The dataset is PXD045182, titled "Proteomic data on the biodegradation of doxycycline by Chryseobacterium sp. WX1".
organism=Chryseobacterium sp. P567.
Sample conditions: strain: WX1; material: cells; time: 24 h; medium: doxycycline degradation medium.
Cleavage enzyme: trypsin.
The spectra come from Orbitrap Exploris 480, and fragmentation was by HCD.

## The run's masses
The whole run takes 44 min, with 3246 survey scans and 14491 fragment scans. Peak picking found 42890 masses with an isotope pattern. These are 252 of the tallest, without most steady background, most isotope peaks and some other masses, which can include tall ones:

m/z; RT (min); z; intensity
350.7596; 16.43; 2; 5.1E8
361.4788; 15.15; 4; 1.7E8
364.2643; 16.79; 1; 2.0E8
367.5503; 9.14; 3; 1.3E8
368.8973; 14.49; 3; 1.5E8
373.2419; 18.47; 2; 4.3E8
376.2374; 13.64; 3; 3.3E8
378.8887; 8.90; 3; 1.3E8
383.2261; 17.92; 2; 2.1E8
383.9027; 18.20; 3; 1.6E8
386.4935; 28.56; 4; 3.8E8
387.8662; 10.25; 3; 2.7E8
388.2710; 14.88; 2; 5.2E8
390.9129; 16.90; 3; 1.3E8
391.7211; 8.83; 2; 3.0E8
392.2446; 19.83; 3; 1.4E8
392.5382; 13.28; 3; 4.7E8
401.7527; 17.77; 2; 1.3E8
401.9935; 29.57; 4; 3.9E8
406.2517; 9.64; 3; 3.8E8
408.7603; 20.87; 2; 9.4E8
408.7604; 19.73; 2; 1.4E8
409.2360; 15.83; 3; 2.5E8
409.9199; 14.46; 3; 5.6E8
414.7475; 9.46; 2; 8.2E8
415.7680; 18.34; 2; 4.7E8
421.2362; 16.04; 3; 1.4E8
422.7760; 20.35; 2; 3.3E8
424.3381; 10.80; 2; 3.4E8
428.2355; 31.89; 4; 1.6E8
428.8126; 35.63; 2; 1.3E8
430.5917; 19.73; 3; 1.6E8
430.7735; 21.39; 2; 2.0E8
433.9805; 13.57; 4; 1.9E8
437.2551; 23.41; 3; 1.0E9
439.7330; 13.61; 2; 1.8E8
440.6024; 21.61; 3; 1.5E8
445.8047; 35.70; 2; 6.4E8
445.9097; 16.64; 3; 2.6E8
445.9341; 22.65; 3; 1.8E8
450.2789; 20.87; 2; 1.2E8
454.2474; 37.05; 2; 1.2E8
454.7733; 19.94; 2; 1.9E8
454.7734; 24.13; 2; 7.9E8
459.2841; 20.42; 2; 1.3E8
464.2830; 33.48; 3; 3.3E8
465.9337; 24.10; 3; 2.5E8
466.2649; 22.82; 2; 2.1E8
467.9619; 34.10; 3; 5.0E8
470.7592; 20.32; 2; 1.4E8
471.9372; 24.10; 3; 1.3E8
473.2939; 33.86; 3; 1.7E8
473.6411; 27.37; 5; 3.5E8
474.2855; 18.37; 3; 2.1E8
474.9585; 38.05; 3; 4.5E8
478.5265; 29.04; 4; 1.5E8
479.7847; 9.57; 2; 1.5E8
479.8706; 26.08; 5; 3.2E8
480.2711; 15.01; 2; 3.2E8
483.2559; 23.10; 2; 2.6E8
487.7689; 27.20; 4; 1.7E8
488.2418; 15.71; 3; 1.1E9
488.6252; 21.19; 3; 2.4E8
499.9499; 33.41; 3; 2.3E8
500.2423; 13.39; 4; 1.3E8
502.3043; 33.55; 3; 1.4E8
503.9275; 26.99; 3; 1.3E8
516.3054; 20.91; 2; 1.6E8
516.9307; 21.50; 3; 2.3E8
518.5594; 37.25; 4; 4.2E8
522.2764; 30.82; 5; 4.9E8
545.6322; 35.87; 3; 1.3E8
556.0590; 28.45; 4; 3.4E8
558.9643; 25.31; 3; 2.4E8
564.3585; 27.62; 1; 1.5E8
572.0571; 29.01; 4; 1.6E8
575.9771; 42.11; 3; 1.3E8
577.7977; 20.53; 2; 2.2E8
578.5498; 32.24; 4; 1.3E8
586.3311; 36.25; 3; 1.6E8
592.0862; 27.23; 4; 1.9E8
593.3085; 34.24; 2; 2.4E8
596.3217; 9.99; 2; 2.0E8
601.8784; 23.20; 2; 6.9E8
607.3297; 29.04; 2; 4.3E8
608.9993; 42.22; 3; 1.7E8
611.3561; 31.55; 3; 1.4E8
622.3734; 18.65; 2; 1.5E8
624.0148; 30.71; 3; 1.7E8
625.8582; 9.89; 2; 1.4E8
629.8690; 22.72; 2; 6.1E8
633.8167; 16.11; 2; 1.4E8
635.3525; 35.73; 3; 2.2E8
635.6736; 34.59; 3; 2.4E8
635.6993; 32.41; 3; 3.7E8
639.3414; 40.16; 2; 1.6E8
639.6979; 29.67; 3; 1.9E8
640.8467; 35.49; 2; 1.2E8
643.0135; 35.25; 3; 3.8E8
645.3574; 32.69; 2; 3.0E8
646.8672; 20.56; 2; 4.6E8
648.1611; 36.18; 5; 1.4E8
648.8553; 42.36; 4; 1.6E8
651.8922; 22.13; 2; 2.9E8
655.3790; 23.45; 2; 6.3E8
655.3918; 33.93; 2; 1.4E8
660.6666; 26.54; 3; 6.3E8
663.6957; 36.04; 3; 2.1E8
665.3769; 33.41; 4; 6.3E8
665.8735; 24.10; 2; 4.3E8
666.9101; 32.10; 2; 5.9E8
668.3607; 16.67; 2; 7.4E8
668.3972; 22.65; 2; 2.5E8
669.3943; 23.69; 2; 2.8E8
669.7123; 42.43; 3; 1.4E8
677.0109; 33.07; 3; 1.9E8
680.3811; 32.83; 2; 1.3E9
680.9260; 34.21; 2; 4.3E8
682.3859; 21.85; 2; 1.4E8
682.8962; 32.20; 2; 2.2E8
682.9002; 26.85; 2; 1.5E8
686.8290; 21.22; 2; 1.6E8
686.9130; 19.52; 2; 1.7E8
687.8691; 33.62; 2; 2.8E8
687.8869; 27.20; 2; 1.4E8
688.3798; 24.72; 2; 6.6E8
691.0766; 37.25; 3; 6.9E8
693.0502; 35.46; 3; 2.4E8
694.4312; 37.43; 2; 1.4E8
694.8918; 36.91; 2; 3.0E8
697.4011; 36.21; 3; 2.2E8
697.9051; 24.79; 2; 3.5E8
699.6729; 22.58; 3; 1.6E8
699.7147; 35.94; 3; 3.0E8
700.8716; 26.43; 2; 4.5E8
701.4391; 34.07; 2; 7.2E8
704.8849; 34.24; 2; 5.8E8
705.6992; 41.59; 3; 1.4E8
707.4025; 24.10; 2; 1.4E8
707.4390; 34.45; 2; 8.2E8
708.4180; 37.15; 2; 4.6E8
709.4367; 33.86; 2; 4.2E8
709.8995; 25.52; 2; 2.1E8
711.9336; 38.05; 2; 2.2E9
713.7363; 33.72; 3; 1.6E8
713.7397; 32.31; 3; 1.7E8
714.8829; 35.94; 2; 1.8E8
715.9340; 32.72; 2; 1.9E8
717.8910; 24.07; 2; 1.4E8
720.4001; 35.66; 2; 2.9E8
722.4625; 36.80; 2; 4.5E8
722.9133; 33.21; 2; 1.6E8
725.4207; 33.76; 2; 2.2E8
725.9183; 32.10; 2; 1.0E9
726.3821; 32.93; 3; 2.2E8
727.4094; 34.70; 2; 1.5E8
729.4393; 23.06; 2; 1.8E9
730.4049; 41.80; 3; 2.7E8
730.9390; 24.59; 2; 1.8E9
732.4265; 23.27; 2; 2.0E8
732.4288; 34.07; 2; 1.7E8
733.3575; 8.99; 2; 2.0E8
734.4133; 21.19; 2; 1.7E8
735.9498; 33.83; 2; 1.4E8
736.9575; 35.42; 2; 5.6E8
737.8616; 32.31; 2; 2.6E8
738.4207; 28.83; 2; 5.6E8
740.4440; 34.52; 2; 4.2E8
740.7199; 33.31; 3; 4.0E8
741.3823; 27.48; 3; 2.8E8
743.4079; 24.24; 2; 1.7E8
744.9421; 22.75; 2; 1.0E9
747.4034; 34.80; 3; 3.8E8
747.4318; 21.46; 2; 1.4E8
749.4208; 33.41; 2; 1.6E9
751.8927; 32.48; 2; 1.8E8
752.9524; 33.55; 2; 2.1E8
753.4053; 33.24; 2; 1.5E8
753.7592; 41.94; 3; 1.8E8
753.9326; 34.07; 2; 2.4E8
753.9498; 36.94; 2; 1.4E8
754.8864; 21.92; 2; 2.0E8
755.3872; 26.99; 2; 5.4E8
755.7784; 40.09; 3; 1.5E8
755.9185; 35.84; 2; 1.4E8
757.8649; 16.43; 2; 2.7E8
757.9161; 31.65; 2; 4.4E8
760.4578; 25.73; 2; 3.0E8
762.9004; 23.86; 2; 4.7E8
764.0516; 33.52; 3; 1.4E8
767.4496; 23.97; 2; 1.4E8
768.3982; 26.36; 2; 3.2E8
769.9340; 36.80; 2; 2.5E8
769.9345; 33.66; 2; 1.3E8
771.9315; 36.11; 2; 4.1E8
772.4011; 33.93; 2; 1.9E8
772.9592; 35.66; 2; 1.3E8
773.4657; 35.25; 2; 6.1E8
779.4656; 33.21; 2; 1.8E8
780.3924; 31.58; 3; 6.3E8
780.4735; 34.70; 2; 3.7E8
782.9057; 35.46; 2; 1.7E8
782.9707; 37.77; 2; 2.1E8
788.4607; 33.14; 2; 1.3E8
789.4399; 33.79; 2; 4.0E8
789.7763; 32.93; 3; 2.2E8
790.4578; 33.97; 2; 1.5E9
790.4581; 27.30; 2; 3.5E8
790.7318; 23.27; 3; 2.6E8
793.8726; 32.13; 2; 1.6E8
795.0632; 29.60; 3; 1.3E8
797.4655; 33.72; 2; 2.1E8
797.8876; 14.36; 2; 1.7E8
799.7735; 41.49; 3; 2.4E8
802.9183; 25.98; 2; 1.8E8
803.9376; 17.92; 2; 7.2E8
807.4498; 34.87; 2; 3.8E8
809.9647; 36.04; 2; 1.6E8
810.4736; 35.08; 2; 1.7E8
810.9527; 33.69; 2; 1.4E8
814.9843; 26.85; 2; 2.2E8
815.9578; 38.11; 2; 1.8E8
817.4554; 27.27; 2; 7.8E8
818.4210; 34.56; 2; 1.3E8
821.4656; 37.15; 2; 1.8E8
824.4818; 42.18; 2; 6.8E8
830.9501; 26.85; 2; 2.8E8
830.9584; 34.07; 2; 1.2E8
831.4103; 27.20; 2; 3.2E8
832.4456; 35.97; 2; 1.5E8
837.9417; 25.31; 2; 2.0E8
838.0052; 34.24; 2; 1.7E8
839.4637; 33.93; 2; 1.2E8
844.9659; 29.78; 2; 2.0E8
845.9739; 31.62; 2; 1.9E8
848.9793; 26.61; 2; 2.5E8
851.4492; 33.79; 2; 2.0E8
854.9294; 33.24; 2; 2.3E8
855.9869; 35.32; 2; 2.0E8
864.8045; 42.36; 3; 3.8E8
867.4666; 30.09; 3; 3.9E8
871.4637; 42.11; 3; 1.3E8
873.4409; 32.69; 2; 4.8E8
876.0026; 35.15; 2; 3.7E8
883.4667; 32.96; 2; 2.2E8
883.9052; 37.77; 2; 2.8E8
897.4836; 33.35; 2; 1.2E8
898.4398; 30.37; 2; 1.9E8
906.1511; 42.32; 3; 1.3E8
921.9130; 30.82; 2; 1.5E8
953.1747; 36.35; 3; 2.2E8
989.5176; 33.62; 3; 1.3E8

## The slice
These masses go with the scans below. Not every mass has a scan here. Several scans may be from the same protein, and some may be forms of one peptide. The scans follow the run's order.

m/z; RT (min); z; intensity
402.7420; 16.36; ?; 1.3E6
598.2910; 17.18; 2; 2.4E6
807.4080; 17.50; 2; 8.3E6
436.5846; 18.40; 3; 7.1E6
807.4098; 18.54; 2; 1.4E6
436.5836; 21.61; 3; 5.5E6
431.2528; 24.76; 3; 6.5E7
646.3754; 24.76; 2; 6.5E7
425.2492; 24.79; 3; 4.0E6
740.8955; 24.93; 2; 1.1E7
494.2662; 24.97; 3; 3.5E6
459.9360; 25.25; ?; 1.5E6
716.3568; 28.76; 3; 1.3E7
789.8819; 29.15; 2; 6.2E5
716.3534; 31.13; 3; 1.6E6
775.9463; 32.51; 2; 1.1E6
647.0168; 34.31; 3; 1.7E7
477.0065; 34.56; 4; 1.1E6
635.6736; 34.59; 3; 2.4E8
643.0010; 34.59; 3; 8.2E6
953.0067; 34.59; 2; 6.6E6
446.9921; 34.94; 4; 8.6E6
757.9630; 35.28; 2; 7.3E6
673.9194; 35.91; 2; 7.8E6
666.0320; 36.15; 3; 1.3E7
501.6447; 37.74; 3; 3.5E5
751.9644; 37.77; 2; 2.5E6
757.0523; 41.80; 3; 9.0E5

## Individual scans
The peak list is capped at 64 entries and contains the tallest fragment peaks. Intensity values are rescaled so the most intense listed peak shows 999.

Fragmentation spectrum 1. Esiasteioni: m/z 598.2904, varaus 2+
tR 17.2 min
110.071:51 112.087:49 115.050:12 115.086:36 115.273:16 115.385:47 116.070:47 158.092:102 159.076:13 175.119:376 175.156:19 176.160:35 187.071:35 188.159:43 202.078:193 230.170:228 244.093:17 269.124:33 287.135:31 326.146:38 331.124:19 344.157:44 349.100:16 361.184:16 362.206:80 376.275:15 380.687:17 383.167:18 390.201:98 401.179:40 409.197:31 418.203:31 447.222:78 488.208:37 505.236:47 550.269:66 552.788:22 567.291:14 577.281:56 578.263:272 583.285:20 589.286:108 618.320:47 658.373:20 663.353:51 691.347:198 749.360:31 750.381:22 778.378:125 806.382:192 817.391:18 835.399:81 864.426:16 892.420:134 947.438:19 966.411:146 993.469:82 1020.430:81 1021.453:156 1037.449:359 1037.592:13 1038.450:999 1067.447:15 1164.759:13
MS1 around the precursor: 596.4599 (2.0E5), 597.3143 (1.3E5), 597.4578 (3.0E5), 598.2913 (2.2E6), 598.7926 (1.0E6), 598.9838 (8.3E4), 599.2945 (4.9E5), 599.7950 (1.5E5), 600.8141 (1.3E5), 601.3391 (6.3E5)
Peak annotations: imm R-NH3 = 112.087, internal GG = 115.050, y1-NH3 = 158.092, internal GE-CO = 159.076, y1 = 175.119, internal GE = 187.071, intact tag = 230.170, internal GGE = 244.093, y2-NH3 = 287.135, internal SGGE = 331.124, y3-NH3 = 344.157, y3 = 361.184, a1 = 362.206, b1 = 390.201, y4-NH3 = 401.179, y4 = 418.203, b2 = 447.222, y5-NH3 = 488.208, y5 = 505.236, a3 = 550.269, b3 = 578.263, prec-H2O++ = 589.286, y6 = 618.320, a4 = 663.353, b4 = 691.347, y7 = 749.360, a5 = 750.381, b5 = 778.378, y8 = 806.382, b6-H2O = 817.391, b6 = 835.399, a7 = 864.426, b7 = 892.420
Hits:
#1 [TMT6plex]-C[Carbamidomethyl]GMLSGGER | almost certain
Protein: ABC-F family ATP-binding cassette domain-containing protein (EU348_16890, A0A411DR09, Chryseobacterium indologenes)

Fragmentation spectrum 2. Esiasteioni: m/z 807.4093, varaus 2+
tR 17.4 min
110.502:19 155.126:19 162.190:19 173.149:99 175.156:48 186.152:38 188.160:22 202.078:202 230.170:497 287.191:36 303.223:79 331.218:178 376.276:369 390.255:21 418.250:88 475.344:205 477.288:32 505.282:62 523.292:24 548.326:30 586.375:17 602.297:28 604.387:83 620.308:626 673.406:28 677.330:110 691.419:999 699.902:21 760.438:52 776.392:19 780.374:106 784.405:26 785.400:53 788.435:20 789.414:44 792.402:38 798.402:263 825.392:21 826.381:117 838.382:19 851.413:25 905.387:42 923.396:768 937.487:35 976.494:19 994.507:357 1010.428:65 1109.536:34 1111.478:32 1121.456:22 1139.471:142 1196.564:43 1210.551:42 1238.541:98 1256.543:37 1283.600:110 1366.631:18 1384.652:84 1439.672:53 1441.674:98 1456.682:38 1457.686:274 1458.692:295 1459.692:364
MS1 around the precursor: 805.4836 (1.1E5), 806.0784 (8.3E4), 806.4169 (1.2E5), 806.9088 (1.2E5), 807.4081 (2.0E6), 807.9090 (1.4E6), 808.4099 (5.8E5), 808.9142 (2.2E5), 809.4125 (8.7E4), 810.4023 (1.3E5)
Peak annotations: intact tag = 230.170, a1 = 303.223, b1 = 331.218, y1 = 376.276, a2 = 390.255, b2 = 418.250, y2 = 475.344, a3 = 477.288, b3 = 505.282, y3-H2O = 586.375, b4-H2O = 602.297, y3 = 604.387, b4 = 620.308, y4-H2O = 673.406, b5 = 677.330, y4 = 691.419, y5-H2O = 788.435, y5-NH3 = 789.414, prec-H2O++ = 798.402, b7-H2O = 905.387, b7 = 923.396, y6 = 937.487, y7-H2O = 976.494, y7 = 994.507, b8 = 1010.428, y8 = 1109.536, a9 = 1111.478, b9-H2O = 1121.456, b9 = 1139.471, y9 = 1196.564, a10 = 1210.551, b10 = 1238.541, y10 = 1283.600
Hits:
#1 [TMT6plex]-TSSDGMN[Deamidated]SEVK[TMT6plex] | almost certain
Protein: Uncharacterized protein (EG352_00410, A0A1Z3VZ79, Chryseobacterium indologenes)

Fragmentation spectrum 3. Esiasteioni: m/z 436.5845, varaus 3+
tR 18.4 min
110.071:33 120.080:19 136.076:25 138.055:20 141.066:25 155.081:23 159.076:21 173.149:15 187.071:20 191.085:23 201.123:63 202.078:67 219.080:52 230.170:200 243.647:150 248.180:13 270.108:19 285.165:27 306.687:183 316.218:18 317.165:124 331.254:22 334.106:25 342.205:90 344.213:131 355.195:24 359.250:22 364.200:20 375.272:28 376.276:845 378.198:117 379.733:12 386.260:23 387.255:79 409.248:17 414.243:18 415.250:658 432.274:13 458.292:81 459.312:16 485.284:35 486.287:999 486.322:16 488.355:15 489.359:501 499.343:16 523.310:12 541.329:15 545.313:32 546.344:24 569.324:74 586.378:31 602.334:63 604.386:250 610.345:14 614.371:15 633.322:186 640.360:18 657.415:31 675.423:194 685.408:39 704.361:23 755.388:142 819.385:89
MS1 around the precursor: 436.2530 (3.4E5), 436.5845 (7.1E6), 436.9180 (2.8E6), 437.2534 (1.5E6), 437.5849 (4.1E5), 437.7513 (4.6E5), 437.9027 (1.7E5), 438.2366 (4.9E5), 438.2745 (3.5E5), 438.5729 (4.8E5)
Peak annotations: internal AD-CO = 159.076, internal AD = 187.071, internal AM[Oxidation]-CO = 191.085, internal AM[Oxidation] = 219.080, intact tag = 230.170, a1 = 316.218, internal M[Oxidation]AD = 334.106, b1 = 344.213, y1-NH3 = 359.250, y1 = 376.276, a2 = 387.255, b2 = 415.250, a3 = 458.292, b3 = 486.287, y2 = 489.359, b4-CH4SO = 569.324, y3-H2O = 586.378, y3 = 604.386, b4 = 633.322, b5-CH4SO = 640.360, y4-H2O = 657.415, y4 = 675.423, b5 = 704.361, b6-CH4SO = 755.388, b6 = 819.385
Hits:
#1 [TMT6plex]-NAAM[Oxidation]ADIK[TMT6plex] | almost certain
Protein: ATP synthase subunit b (atpF, A0A1Z3W0T9, Chryseobacterium indologenes)

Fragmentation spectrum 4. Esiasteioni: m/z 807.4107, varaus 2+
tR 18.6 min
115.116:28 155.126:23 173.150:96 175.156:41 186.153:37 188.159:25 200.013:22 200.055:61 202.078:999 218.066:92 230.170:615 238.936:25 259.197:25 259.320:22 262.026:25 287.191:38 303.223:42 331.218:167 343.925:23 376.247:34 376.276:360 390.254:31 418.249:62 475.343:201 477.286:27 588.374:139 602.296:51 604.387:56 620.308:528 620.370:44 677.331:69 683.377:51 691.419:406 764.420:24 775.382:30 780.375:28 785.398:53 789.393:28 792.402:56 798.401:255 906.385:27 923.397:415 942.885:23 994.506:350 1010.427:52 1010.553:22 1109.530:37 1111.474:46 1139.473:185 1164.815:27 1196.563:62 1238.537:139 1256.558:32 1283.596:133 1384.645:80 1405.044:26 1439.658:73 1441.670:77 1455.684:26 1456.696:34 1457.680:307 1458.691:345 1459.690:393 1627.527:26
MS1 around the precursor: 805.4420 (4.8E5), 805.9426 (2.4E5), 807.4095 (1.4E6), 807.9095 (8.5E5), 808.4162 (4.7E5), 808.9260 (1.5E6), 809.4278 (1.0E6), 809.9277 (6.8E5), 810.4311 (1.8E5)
The same precursor as scan 2. The peaks in common include scan 2's y1, y2, y3, y4, y7, y8, y9 and y10.
Peak annotations: intact tag = 230.170, a1 = 303.223, b1 = 331.218, y1 = 376.276, a2 = 390.254, b2 = 418.249, y2 = 475.343, a3 = 477.286, b4-H2O = 602.296, y3 = 604.387, b4 = 620.308, b5 = 677.331, y4 = 691.419, prec-H2O++ = 798.401, b7 = 923.397, y7 = 994.506, b8 = 1010.427, y8 = 1109.530, a9 = 1111.474, b9 = 1139.473, y9 = 1196.563, b10 = 1238.537, y10 = 1283.596
Hits:
#1 [TMT6plex]-TSSDGMN[Deamidated]SEVK[TMT6plex] | almost certain
Protein: Uncharacterized protein (EG352_00410, A0A1Z3VZ79, Chryseobacterium indologenes)

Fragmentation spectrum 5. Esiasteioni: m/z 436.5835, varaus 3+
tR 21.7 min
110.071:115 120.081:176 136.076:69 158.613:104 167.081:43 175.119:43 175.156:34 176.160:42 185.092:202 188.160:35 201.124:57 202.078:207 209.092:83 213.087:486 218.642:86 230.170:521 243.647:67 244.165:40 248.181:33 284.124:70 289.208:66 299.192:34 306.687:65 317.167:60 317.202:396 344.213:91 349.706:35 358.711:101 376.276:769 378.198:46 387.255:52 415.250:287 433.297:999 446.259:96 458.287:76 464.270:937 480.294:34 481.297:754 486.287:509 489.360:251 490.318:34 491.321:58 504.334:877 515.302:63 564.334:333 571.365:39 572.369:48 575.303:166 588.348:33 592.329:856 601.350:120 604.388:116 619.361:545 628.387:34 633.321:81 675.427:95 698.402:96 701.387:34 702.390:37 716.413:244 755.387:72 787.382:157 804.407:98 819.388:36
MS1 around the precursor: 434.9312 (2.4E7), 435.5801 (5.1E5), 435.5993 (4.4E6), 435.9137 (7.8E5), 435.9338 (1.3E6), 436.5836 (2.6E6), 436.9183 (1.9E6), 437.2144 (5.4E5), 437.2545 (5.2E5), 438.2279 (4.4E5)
The same precursor as scan 3, but 3 min later. Shared peaks include that scan's b2, b3, b4, b6, y1, y2, y3 and y4.
Peak annotations: intact tag = 230.170, b1 = 344.213, y1 = 376.276, a2 = 387.255, b2 = 415.250, b3 = 486.287, y2 = 489.360, y3 = 604.388, b4 = 633.321, y4 = 675.427, b6-CH4SO = 755.387, b6 = 819.388
Hits:
#1 [TMT6plex]-NAAM[Oxidation]ADIK[TMT6plex] | almost certain
Protein: ATP synthase subunit b (atpF, A0A1Z3W0T9, Chryseobacterium indologenes)

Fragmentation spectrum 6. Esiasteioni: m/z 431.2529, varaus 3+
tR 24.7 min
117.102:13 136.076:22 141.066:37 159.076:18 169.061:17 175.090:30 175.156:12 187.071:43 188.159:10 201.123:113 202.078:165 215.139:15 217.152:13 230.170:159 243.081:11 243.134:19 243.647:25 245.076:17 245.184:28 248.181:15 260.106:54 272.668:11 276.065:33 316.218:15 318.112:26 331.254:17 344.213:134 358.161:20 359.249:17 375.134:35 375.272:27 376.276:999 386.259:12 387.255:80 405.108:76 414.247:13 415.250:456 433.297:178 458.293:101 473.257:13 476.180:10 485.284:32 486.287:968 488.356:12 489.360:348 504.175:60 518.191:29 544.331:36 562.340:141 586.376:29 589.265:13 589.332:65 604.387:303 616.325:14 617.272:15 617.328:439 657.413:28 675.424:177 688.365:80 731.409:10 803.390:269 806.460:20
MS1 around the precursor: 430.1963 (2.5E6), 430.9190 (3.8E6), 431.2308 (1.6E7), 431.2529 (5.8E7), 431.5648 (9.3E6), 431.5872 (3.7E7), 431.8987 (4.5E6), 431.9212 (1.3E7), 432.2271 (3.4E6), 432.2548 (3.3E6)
Compared with scan 5, the neutral mass is about 15.99 Da lighter. Recurring here: scan 5's b1, b2, b3, y1, y2, y3 and y4. Moved by the same mass: scan 5's b4 to 617.328, b6 to 803.390.
Peak annotations: internal AD-CO = 159.076, internal AD = 187.071, intact tag = 230.170, y2++ = 245.184, a1 = 316.218, internal MAD = 318.112, b1 = 344.213, y1-NH3 = 359.249, y1 = 376.276, a2 = 387.255, b2 = 415.250, a3 = 458.293, b3 = 486.287, y2 = 489.360, y3-H2O = 586.376, a4 = 589.332, y3 = 604.387, b4 = 617.328, y4-H2O = 657.413, y4 = 675.424, b5 = 688.365, b6 = 803.390, y5 = 806.460
Hits:
#1 [TMT6plex]-NAAMADIK[TMT6plex] | almost certain
Protein: ATP synthase subunit b (atpF, A0A1Z3W0T9, Chryseobacterium indologenes)

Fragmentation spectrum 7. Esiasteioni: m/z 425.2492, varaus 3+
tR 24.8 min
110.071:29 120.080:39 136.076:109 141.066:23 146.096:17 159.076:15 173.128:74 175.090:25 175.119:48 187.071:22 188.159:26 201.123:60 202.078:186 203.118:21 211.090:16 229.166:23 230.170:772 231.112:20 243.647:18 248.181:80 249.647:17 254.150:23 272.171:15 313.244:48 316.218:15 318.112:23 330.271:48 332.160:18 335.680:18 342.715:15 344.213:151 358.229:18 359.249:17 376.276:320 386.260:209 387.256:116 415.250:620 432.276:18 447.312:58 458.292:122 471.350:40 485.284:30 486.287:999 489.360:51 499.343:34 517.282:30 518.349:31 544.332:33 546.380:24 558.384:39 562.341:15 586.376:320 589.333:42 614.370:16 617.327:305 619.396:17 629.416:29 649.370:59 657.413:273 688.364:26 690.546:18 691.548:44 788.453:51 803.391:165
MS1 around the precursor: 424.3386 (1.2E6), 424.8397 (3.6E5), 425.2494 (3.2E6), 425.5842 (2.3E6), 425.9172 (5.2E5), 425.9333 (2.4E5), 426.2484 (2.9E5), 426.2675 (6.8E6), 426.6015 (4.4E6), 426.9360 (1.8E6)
Against scan 6, the neutral mass is about 18.01 Da lighter. Shared peaks include scan 6's b1, b2, b3, b4, b5, y1 and y2. Moved by the same mass: that scan's y3 to 586.376, y4 to 657.413, y5 to 788.453.
Peak annotations: intact tag = 230.170, a1 = 316.218, b1 = 344.213, y1-NH3 = 359.249, y1 = 376.276, a2 = 387.256, b2 = 415.250, a3 = 458.292, y2-H2O = 471.350, b3 = 486.287, y2 = 489.360, y3 = 586.376, a4 = 589.333, b4 = 617.327, y4 = 657.413, b5 = 688.364, y5 = 788.453
Hits:
#1 [TMT6plex]-NAAMAD[Dehydrated]IK[TMT6plex] | highly likely
Protein: ATP synthase subunit b (atpF, A0A1Z3W0T9, Chryseobacterium indologenes)

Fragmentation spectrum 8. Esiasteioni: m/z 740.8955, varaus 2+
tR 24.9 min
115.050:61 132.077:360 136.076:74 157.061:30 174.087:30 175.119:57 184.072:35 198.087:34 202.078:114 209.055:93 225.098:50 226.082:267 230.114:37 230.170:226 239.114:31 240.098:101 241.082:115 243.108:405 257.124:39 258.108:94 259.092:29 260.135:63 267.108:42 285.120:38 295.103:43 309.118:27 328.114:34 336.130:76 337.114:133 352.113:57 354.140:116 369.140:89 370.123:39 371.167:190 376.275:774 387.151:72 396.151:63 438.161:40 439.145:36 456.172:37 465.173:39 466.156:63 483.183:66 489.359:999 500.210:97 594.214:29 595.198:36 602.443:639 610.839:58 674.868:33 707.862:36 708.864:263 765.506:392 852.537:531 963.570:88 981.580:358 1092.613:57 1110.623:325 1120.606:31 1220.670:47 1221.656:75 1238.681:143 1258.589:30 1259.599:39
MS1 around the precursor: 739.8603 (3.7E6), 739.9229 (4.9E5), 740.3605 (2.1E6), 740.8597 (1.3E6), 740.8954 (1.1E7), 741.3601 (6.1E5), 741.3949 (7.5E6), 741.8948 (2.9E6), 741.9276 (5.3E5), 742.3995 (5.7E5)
Peak annotations: imm Y = 136.076, b2-H2O = 225.098, b2-NH3 = 226.082, internal QE-CO = 230.114, intact tag = 230.170, internal QE-H2O = 240.098, internal EE-H2O = 241.082, b2 = 243.108, internal QQ = 257.124, internal QE = 258.108, internal EE = 259.092, b3-NH3 = 354.140, internal QEE-H2O = 369.140, b3 = 371.167, y1 = 376.275, internal QEE = 387.151, b4-NH3 = 483.183, y2 = 489.359, b4 = 500.210, y3 = 602.443, y8-H2O++ = 610.839, y9-H2O++ = 674.868, y4 = 765.506, y5 = 852.537, y6-H2O = 963.570, y6 = 981.580, y7-H2O = 1092.613, y7 = 1110.623, y8-H2O = 1220.670, y8-NH3 = 1221.656, y8 = 1238.681
Hits:
#1 NQQEESYILK[TMT6plex] | almost certain
Protein: Aspartokinase (EG352_09355, A0A1Z3W3C3, Chryseobacterium indologenes)

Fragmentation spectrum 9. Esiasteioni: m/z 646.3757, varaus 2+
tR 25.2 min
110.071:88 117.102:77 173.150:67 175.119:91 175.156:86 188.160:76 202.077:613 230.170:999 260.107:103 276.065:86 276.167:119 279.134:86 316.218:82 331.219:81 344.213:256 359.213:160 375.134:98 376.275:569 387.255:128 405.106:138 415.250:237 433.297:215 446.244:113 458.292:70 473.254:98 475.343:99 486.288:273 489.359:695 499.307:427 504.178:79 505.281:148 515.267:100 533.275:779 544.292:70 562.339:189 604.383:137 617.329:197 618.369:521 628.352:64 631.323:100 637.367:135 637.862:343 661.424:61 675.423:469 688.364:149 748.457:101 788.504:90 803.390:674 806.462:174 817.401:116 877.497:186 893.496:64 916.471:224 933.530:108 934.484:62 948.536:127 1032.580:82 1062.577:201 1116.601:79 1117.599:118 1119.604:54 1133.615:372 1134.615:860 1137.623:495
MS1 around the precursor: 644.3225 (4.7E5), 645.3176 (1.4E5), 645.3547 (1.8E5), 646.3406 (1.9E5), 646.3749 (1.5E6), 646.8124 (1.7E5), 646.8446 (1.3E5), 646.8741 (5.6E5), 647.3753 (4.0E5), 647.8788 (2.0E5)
Same neutral mass as scan 6, in a different charge state. Recurring here: that scan's b4, b5, b6, y1, y2, y3, y4 and y5.
Peak annotations: intact tag = 230.170, a1 = 316.218, b1 = 344.213, y1 = 376.275, a2 = 387.255, b2 = 415.250, a3 = 458.292, b3 = 486.288, y2 = 489.359, y3 = 604.383, b4 = 617.329, prec-H2O++ = 637.367, prec-NH3++ = 637.862, y4 = 675.423, b5 = 688.364, b6 = 803.390, y5 = 806.462, y6 = 877.497, b7 = 916.471, y7 = 948.536
Hits:
#1 [TMT6plex]-NAAMADIK[TMT6plex] | almost certain
Protein: ATP synthase subunit b (atpF, A0A1Z3W0T9, Chryseobacterium indologenes)

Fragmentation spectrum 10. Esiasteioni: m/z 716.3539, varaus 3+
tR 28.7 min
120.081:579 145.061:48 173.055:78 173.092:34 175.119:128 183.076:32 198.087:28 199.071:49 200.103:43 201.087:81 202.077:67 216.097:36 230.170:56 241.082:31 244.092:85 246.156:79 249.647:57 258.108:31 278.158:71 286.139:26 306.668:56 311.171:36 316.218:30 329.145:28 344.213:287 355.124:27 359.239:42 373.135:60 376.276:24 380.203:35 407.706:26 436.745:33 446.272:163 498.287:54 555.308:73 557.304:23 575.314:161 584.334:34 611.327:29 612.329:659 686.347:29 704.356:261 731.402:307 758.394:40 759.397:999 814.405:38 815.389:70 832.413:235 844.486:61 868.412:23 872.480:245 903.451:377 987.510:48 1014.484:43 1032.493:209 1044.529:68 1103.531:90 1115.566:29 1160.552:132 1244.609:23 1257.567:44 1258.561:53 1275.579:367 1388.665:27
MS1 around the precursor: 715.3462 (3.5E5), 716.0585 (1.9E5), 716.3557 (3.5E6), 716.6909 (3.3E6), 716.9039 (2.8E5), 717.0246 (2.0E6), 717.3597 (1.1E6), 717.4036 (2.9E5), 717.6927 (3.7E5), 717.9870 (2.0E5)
Peak annotations: imm F = 120.081, internal N[Deamidated]G-CO = 145.061, internal N[Deamidated]G = 173.055, internal AE-CO = 173.092, y1 = 175.119, internal AE-H2O = 183.076, internal AQ = 200.103, internal AE = 201.087, intact tag = 230.170, internal N[Deamidated]GA = 244.092, y2 = 246.156, internal QE = 258.108, internal IN[Deamidated]G = 286.139, a1 = 316.218, internal EAQ = 329.145, b1 = 344.213, y3 = 359.239, internal N[Deamidated]GAE = 373.135, y7-H2O++ = 407.706, y4 = 446.272, b3 = 498.287, b4 = 555.308, y5-H2O = 557.304, y5 = 575.314, a5 = 584.334, b5 = 612.329, y6-H2O = 686.347, y6 = 704.356, a6 = 731.402, b6 = 759.397, y7-H2O = 814.405, y7-NH3 = 815.389, y7 = 832.413, a7 = 844.486, b7 = 872.480, y8 = 903.451, b8 = 987.510, y9-H2O = 1014.484, y9 = 1032.493, b9 = 1044.529, y10 = 1103.531, b10 = 1115.566, y11 = 1160.552, b11 = 1244.609, y12-H2O = 1257.567, y12-NH3 = 1258.561, y12 = 1275.579, y13 = 1388.665
Hits:
#1 [TMT6plex]-NPGGGFIN[Deamidated]GAEAQEESLAR | almost certain
Protein: TIGR02452 family protein (EU348_19295, A0A411DU71, Chryseobacterium indologenes)

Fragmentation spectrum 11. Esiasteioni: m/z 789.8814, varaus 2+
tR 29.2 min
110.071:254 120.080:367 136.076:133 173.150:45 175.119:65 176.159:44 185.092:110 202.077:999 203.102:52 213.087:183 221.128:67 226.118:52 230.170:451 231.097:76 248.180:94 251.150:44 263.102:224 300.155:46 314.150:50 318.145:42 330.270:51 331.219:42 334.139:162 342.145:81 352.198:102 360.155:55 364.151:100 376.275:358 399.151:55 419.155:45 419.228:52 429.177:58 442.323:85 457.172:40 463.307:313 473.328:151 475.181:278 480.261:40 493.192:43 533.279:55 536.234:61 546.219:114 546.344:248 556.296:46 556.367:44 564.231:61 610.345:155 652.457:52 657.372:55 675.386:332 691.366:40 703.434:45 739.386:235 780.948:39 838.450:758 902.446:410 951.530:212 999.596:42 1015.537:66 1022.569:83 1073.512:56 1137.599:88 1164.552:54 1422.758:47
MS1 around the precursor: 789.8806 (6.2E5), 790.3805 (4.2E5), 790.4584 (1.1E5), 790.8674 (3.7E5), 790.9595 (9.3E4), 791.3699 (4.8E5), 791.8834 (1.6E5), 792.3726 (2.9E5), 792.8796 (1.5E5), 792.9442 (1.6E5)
Peak annotations: imm F = 120.080, imm Y = 136.076, a2 = 203.102, b2-H2O = 213.087, intact tag = 230.170, b2 = 231.097, internal DAI = 300.155, internal FDA = 334.139, b3-H2O = 360.155, internal TFD = 364.151, y1 = 376.275, y2 = 463.307, b4-H2O = 475.181, b4 = 493.192, a5 = 536.234, b5-H2O = 546.219, y3-CH4SO = 546.344, b5 = 564.231, y3 = 610.345, y4-CH4SO = 675.386, y4 = 739.386, y5-CH4SO = 838.450, y5 = 902.446, y6-CH4SO = 951.530, y6 = 1015.537, y7-CH4SO = 1022.569, y8-CH4SO = 1137.599
Hits:
#1 ETFDAIYEM[Oxidation]SK[TMT6plex] | almost certain
Protein: 3-hydroxybutyryl-CoA dehydrogenase (EU348_10325, A0A411DMF8, Chryseobacterium indologenes)

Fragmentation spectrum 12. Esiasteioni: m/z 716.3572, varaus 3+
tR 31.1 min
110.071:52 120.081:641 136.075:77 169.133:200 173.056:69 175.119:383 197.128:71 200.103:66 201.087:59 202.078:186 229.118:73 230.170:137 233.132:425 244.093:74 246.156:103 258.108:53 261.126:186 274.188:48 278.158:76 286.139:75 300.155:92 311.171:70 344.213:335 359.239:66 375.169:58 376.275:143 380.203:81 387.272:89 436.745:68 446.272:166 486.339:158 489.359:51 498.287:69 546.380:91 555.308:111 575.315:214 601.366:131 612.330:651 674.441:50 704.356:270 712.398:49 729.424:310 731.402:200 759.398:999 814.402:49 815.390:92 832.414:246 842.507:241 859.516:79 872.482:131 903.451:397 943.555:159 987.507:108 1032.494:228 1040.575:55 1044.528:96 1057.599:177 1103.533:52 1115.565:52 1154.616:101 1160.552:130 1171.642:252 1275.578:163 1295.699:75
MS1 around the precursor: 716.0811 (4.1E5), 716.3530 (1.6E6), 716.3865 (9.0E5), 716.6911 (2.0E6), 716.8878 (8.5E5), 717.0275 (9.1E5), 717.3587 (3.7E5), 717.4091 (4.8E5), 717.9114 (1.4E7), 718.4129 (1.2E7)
The same precursor as scan 10, but 2 min later. The peaks in common include scan 10's y5, y6, y7, y8, y9, y10, y11 and y12.
Peak annotations: imm F = 120.081, internal N[Deamidated]G = 173.056, y1 = 175.119, internal AQ = 200.103, internal AE = 201.087, internal IN[Deamidated] = 229.118, intact tag = 230.170, internal N[Deamidated]GA = 244.093, y2 = 246.156, internal QE = 258.108, internal IN[Deamidated]G = 286.139, b1 = 344.213, y3 = 359.239, y4 = 446.272, b3 = 498.287, b4 = 555.308, y5 = 575.315, b5 = 612.330, y6 = 704.356, a6 = 731.402, b6 = 759.398, y7-H2O = 814.402, y7-NH3 = 815.390, y7 = 832.414, b7 = 872.482, y8 = 903.451, b8 = 987.507, y9 = 1032.494, b9 = 1044.528, y10 = 1103.533, b10 = 1115.565, y11 = 1160.552, y12 = 1275.578
Hits:
#1 [TMT6plex]-NPGGGFIN[Deamidated]GAEAQEESLAR | almost certain
Protein: TIGR02452 family protein (EU348_19295, A0A411DU71, Chryseobacterium indologenes)

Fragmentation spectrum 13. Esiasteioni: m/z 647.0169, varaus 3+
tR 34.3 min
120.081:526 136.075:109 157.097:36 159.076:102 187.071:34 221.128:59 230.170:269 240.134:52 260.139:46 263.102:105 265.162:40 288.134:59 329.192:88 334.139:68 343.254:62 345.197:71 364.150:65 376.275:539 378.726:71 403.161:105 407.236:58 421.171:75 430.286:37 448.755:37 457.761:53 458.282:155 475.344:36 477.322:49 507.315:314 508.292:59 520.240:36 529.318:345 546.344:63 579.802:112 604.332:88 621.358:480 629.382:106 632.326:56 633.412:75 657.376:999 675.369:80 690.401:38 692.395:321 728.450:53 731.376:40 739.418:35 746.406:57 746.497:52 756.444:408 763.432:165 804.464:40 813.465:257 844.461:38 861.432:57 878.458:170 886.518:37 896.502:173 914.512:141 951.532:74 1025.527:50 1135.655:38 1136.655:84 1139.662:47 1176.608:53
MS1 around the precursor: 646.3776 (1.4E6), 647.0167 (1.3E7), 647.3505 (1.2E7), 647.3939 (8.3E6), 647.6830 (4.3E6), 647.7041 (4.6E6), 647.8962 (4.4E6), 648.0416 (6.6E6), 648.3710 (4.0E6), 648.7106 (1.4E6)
Peak annotations: imm F = 120.081, internal VG = 157.097, internal GT = 159.076, internal DA = 187.071, intact tag = 230.170, internal FD = 263.102, internal FDA = 334.139, b1 = 345.197, internal TFD = 364.150, y1 = 376.275, internal GTFD = 421.171, a2 = 430.286, b2 = 458.282, y2 = 507.315, b3 = 529.318, y3-NH3 = 604.332, y3 = 621.358, a4 = 629.382, b4 = 657.376, y4-NH3 = 675.369, y4 = 692.395, a5 = 728.450, b5-NH3 = 739.418, y5-NH3 = 746.406, b5 = 756.444, y5 = 763.432, b6 = 813.465, y6-NH3 = 861.432, y6 = 878.458, a7 = 886.518, b7-H2O = 896.502, b7 = 914.512, y7 = 1025.527, b9 = 1176.608
Hits:
#1 [TMT6plex]-DIAQVGTFDAANMK[TMT6plex] | almost certain
Protein: HmuY protein (EU348_08885, A0A411DLP6, Chryseobacterium indologenes)

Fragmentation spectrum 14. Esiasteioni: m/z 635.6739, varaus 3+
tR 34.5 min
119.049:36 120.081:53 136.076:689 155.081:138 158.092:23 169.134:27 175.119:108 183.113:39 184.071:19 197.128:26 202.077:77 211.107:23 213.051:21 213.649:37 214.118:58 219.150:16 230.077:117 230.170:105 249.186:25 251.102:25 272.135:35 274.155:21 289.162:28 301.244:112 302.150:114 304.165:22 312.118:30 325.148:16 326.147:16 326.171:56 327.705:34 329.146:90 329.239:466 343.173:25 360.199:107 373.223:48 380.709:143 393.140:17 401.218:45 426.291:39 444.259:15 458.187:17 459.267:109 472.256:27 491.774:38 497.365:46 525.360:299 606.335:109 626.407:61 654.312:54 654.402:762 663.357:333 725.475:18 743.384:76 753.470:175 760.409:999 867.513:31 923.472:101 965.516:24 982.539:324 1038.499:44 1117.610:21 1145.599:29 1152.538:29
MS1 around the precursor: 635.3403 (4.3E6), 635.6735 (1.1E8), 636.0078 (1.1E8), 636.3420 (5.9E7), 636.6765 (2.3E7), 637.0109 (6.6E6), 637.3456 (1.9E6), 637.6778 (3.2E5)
Peak annotations: imm F = 120.081, imm Y = 136.076, internal PG = 155.081, y1-NH3 = 158.092, internal PV-CO = 169.134, y1 = 175.119, internal PV = 197.128, internal VN = 214.118, internal ND = 230.077, intact tag = 230.170, y2-NH3 = 272.135, y2 = 289.162, a1 = 301.244, internal PGF = 302.150, internal GFV = 304.165, internal PVE = 326.171, internal VND = 329.146, b1 = 329.239, y3-NH3 = 343.173, y3 = 360.199, y7++ = 380.709, internal NDY = 393.140, internal PGFV = 401.218, b2 = 426.291, internal EVND = 458.187, y4 = 459.267, internal PGFVA = 472.256, a3 = 497.365, b3 = 525.360, y5 = 606.335, a4 = 626.407, internal PVEVND = 654.312, b4 = 654.402, y6 = 663.357, a5 = 725.475, y7-NH3 = 743.384, b5 = 753.470, y7 = 760.409, b6 = 867.513, y8 = 923.472, b7-NH3 = 965.516, b7 = 982.539, y9 = 1038.499, a8 = 1117.610, b8 = 1145.599, y10 = 1152.538
Hits:
#1 [TMT6plex]-VPVEVNDYPGFVANR | almost certain
Protein: 3-hydroxybutyryl-CoA dehydrogenase (EU348_10325, A0A411DMF8, Chryseobacterium indologenes)

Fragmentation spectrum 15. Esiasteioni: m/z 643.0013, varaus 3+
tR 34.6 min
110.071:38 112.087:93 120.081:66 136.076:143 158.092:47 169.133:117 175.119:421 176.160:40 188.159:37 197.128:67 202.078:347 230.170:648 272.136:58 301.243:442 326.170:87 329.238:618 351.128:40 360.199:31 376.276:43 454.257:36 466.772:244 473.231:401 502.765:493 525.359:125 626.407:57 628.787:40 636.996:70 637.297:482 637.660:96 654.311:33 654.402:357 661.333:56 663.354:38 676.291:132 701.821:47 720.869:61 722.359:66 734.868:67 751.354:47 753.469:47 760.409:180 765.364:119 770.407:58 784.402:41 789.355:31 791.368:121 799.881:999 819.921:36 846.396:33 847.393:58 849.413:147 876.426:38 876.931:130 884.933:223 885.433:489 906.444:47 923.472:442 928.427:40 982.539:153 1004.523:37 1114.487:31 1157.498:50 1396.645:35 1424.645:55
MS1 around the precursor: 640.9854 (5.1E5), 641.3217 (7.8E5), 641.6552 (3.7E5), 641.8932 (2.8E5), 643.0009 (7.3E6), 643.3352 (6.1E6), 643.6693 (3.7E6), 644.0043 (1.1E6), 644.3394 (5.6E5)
Relative to scan 14, this peptide measures about 21.98 Da heavier. The peaks in common include that scan's b3, b4, b5, y1, y3, y6, y7 and y8. Moved by the same mass: scan 14's b7 to 1004.523.
Peak annotations: imm R-NH3 = 112.087, imm F = 120.081, imm Y = 136.076, y1-NH3 = 158.092, internal PV-CO = 169.133, y1 = 175.119, internal PV = 197.128, intact tag = 230.170, y2-NH3 = 272.136, a1 = 301.243, internal PVE = 326.170, b1 = 329.238, internal VND[Cation:Na] = 351.128, y3 = 360.199, b3 = 525.359, a4 = 626.407, y11-NH3++ = 628.787, prec-H2O+++ = 636.996, y11++ = 637.297, b4 = 654.402, y6 = 663.354, internal PVEVND[Cation:Na] = 676.291, y12++ = 701.821, y13++ = 751.354, b5 = 753.469, y7 = 760.409, y14-NH3++ = 791.368, y14++ = 799.881, y8-NH3 = 906.444, y8 = 923.472, b7 = 1004.523, y10-NH3 = 1157.498
Hits:
#1 [TMT6plex]-VPVEVNDYPGFVANR, carrying a sodium ion in place of a proton (+21.982 Da) at an undetermined site | highly likely
Protein: 3-hydroxybutyryl-CoA dehydrogenase (EU348_10325, A0A411DMF8, Chryseobacterium indologenes)

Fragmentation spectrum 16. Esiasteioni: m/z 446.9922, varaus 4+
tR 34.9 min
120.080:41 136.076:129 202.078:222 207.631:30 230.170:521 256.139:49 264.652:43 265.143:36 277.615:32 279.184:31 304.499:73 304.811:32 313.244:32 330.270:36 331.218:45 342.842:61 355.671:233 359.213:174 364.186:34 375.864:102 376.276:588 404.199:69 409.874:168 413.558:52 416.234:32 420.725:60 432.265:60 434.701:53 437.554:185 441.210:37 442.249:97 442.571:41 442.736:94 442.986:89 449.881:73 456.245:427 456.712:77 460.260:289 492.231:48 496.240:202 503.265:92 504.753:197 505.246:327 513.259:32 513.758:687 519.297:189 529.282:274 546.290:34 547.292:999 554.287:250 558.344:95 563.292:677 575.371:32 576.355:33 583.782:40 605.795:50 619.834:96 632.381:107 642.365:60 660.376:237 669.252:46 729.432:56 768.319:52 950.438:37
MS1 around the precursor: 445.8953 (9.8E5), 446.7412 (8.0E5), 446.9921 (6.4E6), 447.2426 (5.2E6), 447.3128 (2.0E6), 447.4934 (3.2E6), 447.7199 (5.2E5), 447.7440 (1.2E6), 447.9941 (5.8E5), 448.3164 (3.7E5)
Peak annotations: -
Hits: unknown

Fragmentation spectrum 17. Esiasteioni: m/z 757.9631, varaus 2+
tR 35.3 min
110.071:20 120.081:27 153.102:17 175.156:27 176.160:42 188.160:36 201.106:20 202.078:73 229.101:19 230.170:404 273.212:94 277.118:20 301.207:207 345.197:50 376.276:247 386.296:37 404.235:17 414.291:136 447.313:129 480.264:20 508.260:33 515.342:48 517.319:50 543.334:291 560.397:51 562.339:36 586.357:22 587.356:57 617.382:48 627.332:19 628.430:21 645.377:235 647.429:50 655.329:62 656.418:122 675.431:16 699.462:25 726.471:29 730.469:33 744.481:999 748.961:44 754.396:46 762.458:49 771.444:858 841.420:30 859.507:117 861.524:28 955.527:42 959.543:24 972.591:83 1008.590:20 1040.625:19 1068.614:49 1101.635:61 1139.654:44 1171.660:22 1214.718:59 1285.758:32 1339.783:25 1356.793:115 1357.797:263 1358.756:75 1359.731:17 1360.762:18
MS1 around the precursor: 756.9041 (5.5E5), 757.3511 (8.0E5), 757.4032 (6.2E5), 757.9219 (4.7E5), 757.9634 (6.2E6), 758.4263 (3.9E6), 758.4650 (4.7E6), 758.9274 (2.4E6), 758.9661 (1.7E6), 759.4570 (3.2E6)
Peak annotations: intact tag = 230.170, a1 = 273.212, b1 = 301.207, y1 = 376.276, a2 = 386.296, b2 = 414.291, y2 = 447.313, a3 = 515.342, b3 = 543.334, y3 = 560.397, y4 = 647.429, b4 = 656.418, y5-H2O = 726.471, y5 = 744.481, prec-H2O++ = 748.961, b5 = 771.444, y6 = 859.507, b7 = 955.527, y7 = 972.591, a8 = 1040.625, b8 = 1068.614, y8 = 1101.635, b9 = 1139.654, y9 = 1214.718
Hits:
#1 [TMT6plex]-ALELDPSLAK[TMT6plex] | almost certain
Protein: Tetratricopeptide repeat protein (EU348_19385, A0A411DS72, Chryseobacterium indologenes)

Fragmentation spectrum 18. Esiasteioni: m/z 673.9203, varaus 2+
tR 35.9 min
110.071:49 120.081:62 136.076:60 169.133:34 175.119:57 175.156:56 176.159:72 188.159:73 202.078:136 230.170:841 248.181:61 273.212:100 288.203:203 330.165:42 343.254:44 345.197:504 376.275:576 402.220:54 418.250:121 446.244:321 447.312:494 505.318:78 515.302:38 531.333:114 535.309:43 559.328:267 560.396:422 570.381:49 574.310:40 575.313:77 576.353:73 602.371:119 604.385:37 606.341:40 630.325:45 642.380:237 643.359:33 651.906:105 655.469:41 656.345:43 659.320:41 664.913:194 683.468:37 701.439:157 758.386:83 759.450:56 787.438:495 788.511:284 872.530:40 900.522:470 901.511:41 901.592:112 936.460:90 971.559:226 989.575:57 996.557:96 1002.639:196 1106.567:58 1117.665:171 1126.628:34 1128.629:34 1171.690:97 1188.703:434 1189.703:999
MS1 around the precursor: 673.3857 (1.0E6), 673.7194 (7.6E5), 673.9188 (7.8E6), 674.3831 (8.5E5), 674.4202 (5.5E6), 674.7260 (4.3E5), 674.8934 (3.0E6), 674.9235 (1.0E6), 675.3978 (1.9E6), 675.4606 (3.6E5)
Peak annotations: intact tag = 230.170, internal TLD = 330.165, b1 = 345.197, y1 = 376.275, a2 = 418.250, b2 = 446.244, y2 = 447.312, a3 = 531.333, b3 = 559.328, y3 = 560.396, y4-H2O = 655.469, b4-H2O = 656.345, prec-H2O++ = 664.913, b5 = 787.438, y5 = 788.511, a6 = 872.530, b6 = 900.522, y6 = 901.592, b7 = 971.559, y7 = 1002.639
Hits:
#1 [TMT6plex]-DTLDILAK[TMT6plex] | more likely than not
Protein: TIGR02452 family protein (EU348_19295, A0A411DU71, Chryseobacterium indologenes), if the peptide is right

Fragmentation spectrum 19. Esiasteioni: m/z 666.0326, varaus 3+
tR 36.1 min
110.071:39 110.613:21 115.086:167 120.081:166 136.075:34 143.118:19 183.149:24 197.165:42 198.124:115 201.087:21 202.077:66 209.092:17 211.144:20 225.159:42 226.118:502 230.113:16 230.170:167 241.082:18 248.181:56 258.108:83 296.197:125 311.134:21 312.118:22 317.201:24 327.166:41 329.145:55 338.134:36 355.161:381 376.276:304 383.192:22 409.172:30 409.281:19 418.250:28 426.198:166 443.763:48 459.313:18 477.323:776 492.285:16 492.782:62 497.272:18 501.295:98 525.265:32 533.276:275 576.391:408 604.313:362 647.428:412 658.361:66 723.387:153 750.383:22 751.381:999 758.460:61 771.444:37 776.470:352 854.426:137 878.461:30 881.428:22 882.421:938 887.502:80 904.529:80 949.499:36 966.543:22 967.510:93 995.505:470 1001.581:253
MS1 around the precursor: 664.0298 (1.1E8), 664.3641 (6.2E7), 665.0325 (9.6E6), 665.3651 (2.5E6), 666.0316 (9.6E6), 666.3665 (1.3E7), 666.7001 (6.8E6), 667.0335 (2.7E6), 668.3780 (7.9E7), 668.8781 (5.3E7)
Peak annotations: imm F = 120.081, internal LP-CO = 183.149, internal PQ-CO = 198.124, internal EA = 201.087, internal LP = 211.144, internal PQ = 226.118, internal QE-CO = 230.113, intact tag = 230.170, internal QE = 258.108, internal QEA-H2O = 311.134, b1 = 317.201, internal QEA = 329.145, internal PQE = 355.161, y1 = 376.276, b2 = 418.250, internal PQEA = 426.198, y6-H2O++ = 443.763, y2-H2O = 459.313, y2 = 477.323, y7-H2O++ = 492.285, y7-NH3++ = 492.782, y7++ = 501.295, internal PQEAV = 525.265, b3 = 533.276, y3 = 576.391, b4 = 604.313, y4 = 647.428, a5 = 723.387, b5 = 751.381, y5-H2O = 758.460, y5 = 776.470, a6 = 854.426, b6 = 882.421, y6-NH3 = 887.502, y6 = 904.529, a7 = 967.510, b7 = 995.505, y7 = 1001.581
Hits:
#1 [TMT6plex]-STDAFMLPQEAVTK[TMT6plex] | almost certain
Protein: UPF0102 protein AOB46_14240 (AOB46_14240, A0A0N0ZV04, Chryseobacterium indologenes)

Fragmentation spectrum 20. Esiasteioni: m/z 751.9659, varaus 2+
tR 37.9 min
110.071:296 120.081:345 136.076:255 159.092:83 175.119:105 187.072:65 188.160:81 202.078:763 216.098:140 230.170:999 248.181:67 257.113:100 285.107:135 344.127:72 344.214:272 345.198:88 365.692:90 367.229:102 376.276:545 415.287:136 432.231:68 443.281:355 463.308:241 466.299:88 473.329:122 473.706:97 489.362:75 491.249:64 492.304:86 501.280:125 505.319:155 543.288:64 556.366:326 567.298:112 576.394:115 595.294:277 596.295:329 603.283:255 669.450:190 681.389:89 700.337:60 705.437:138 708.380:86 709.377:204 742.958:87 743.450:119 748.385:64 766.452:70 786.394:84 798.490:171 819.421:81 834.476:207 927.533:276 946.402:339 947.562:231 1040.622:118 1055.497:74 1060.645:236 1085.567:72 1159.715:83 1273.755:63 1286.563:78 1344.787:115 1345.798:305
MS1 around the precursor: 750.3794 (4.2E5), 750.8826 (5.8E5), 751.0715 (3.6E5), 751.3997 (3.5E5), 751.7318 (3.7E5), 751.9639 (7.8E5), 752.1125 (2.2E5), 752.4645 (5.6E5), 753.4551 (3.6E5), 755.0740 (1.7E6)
Peak annotations: intact tag = 230.170, b1 = 344.214, y1 = 376.276, a2 = 415.287, b2 = 443.281, y2 = 463.308, b3 = 556.366, y3 = 576.394, b4 = 669.450, y4 = 705.437, prec-H2O++ = 742.958, prec-NH3++ = 743.450, b5 = 798.490, y5 = 834.476, b6 = 927.533, y6 = 947.562, b7 = 1040.622, y7 = 1060.645, y8 = 1159.715
Hits:
#1 [TMT6plex]-NVLLEQ[Deamidated]ISK[TMT6plex] | almost certain
Protein: Aspartokinase (EG352_09355, A0A1Z3W3C3, Chryseobacterium indologenes)

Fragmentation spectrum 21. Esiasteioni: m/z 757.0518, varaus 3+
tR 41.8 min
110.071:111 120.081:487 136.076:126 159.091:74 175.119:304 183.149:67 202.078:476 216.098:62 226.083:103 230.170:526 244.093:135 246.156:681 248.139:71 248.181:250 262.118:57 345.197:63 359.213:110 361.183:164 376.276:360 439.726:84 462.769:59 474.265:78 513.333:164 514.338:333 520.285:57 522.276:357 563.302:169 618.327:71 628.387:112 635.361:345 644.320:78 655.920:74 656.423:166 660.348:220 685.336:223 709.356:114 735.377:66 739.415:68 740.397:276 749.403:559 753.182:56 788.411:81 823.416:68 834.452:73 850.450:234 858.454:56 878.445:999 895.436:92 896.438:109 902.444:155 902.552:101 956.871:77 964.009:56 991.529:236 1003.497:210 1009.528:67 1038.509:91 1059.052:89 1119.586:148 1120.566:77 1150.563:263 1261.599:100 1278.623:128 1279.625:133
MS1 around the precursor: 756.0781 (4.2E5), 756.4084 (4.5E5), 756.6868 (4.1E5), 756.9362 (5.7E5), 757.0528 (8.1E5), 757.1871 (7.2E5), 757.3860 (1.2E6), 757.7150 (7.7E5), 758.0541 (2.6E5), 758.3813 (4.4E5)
Peak annotations: imm F = 120.081, imm Y = 136.076, imm W = 159.091, y1 = 175.119, internal TN = 216.098, internal NE-H2O = 226.083, intact tag = 230.170, internal NE = 244.093, y2 = 246.156, b1 = 359.213, y3 = 361.183, y4 = 474.265, b2 = 522.276, b3 = 635.361, y5 = 660.348, b4 = 749.403, y6 = 788.411, a5 = 850.450, b5 = 878.445, y7 = 902.444, b6 = 991.529, y8 = 1003.497, b7 = 1119.586, y9 = 1150.563, y10-NH3 = 1261.599, y10 = 1278.623, y10 iso1 = 1279.625
Hits:
#1 [TMT6plex]-EYLNEIQFTNQWLDAR | almost certain
Protein: Aspartokinase (EG352_09355, A0A1Z3W3C3, Chryseobacterium indologenes)

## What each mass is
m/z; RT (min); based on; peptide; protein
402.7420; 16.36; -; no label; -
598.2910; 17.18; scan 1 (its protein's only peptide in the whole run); [TMT6plex]-C[Carbamidomethyl]GMLSGGER; ABC-F family ATP-binding cassette domain-containing protein (A0A411DR09) (rests on one peptide)
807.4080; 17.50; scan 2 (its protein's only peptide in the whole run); [TMT6plex]-TSSDGMN[Deamidated]SEVK[TMT6plex]; Uncharacterized protein (A0A1Z3VZ79) (rests on one peptide)
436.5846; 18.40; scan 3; [TMT6plex]-NAAM[Oxidation]ADIK[TMT6plex]; atpF
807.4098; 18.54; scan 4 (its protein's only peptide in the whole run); [TMT6plex]-TSSDGMN[Deamidated]SEVK[TMT6plex]; Uncharacterized protein (A0A1Z3VZ79) (rests on one peptide)
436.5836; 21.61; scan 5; [TMT6plex]-NAAM[Oxidation]ADIK[TMT6plex]; atpF
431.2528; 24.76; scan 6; [TMT6plex]-NAAMADIK[TMT6plex]; atpF
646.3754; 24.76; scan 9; [TMT6plex]-NAAMADIK[TMT6plex]; atpF
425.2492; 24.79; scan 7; [TMT6plex]-NAAMAD[Dehydrated]IK[TMT6plex]; atpF
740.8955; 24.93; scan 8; NQQEESYILK[TMT6plex]; Aspartokinase (A0A1Z3W3C3)
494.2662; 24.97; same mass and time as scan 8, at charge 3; NQQEESYILK[TMT6plex]; Aspartokinase (A0A1Z3W3C3)
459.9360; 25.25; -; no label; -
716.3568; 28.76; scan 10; [TMT6plex]-NPGGGFIN[Deamidated]GAEAQEESLAR; TIGR02452 family protein (A0A411DU71)
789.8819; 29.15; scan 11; ETFDAIYEM[Oxidation]SK[TMT6plex]; 3-hydroxybutyryl-CoA dehydrogenase (A0A411DMF8)
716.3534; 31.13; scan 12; [TMT6plex]-NPGGGFIN[Deamidated]GAEAQEESLAR; TIGR02452 family protein (A0A411DU71)
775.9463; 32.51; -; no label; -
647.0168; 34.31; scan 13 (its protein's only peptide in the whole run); [TMT6plex]-DIAQVGTFDAANMK[TMT6plex]; HmuY protein (A0A411DLP6) (rests on one peptide)
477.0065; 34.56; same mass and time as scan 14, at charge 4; [TMT6plex]-VPVEVNDYPGFVANR; 3-hydroxybutyryl-CoA dehydrogenase (A0A411DMF8)
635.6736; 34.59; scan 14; [TMT6plex]-VPVEVNDYPGFVANR; 3-hydroxybutyryl-CoA dehydrogenase (A0A411DMF8)
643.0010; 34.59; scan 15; [TMT6plex]-VPVEVNDYPGFVANR with a sodium ion in place of a proton (+21.982 Da) (unlocalised); 3-hydroxybutyryl-CoA dehydrogenase (A0A411DMF8)
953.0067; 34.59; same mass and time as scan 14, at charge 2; [TMT6plex]-VPVEVNDYPGFVANR; 3-hydroxybutyryl-CoA dehydrogenase (A0A411DMF8)
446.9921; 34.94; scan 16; no label; -
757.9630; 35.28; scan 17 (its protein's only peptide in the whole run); [TMT6plex]-ALELDPSLAK[TMT6plex]; Tetratricopeptide repeat protein (A0A411DS72) (rests on one peptide)
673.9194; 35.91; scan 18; [TMT6plex]-DTLDILAK[TMT6plex] (uncertain); TIGR02452 family protein (A0A411DU71), if the peptide is right
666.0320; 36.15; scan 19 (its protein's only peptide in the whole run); [TMT6plex]-STDAFMLPQEAVTK[TMT6plex]; UPF0102 protein AOB46_14240 (A0A0N0ZV04) (rests on one peptide)
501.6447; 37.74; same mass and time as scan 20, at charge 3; [TMT6plex]-NVLLEQ[Deamidated]ISK[TMT6plex]; Aspartokinase (A0A1Z3W3C3)
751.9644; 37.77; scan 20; [TMT6plex]-NVLLEQ[Deamidated]ISK[TMT6plex]; Aspartokinase (A0A1Z3W3C3)
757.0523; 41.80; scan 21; [TMT6plex]-EYLNEIQFTNQWLDAR; Aspartokinase (A0A1Z3W3C3)

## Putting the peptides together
- Scans 8, 20 and 21: 3 peptides of Aspartokinase (EG352_09355, A0A1Z3W3C3, Chryseobacterium indologenes). These scans cover residues 128-143, 291-300 and 396-404 of its 412 residues.
- Scans 11, 14 and 15: 2 peptides of 3-hydroxybutyryl-CoA dehydrogenase (EU348_10325, A0A411DMF8, Chryseobacterium indologenes). These scans cover residues 162-172 and 177-191 of its 299 residues.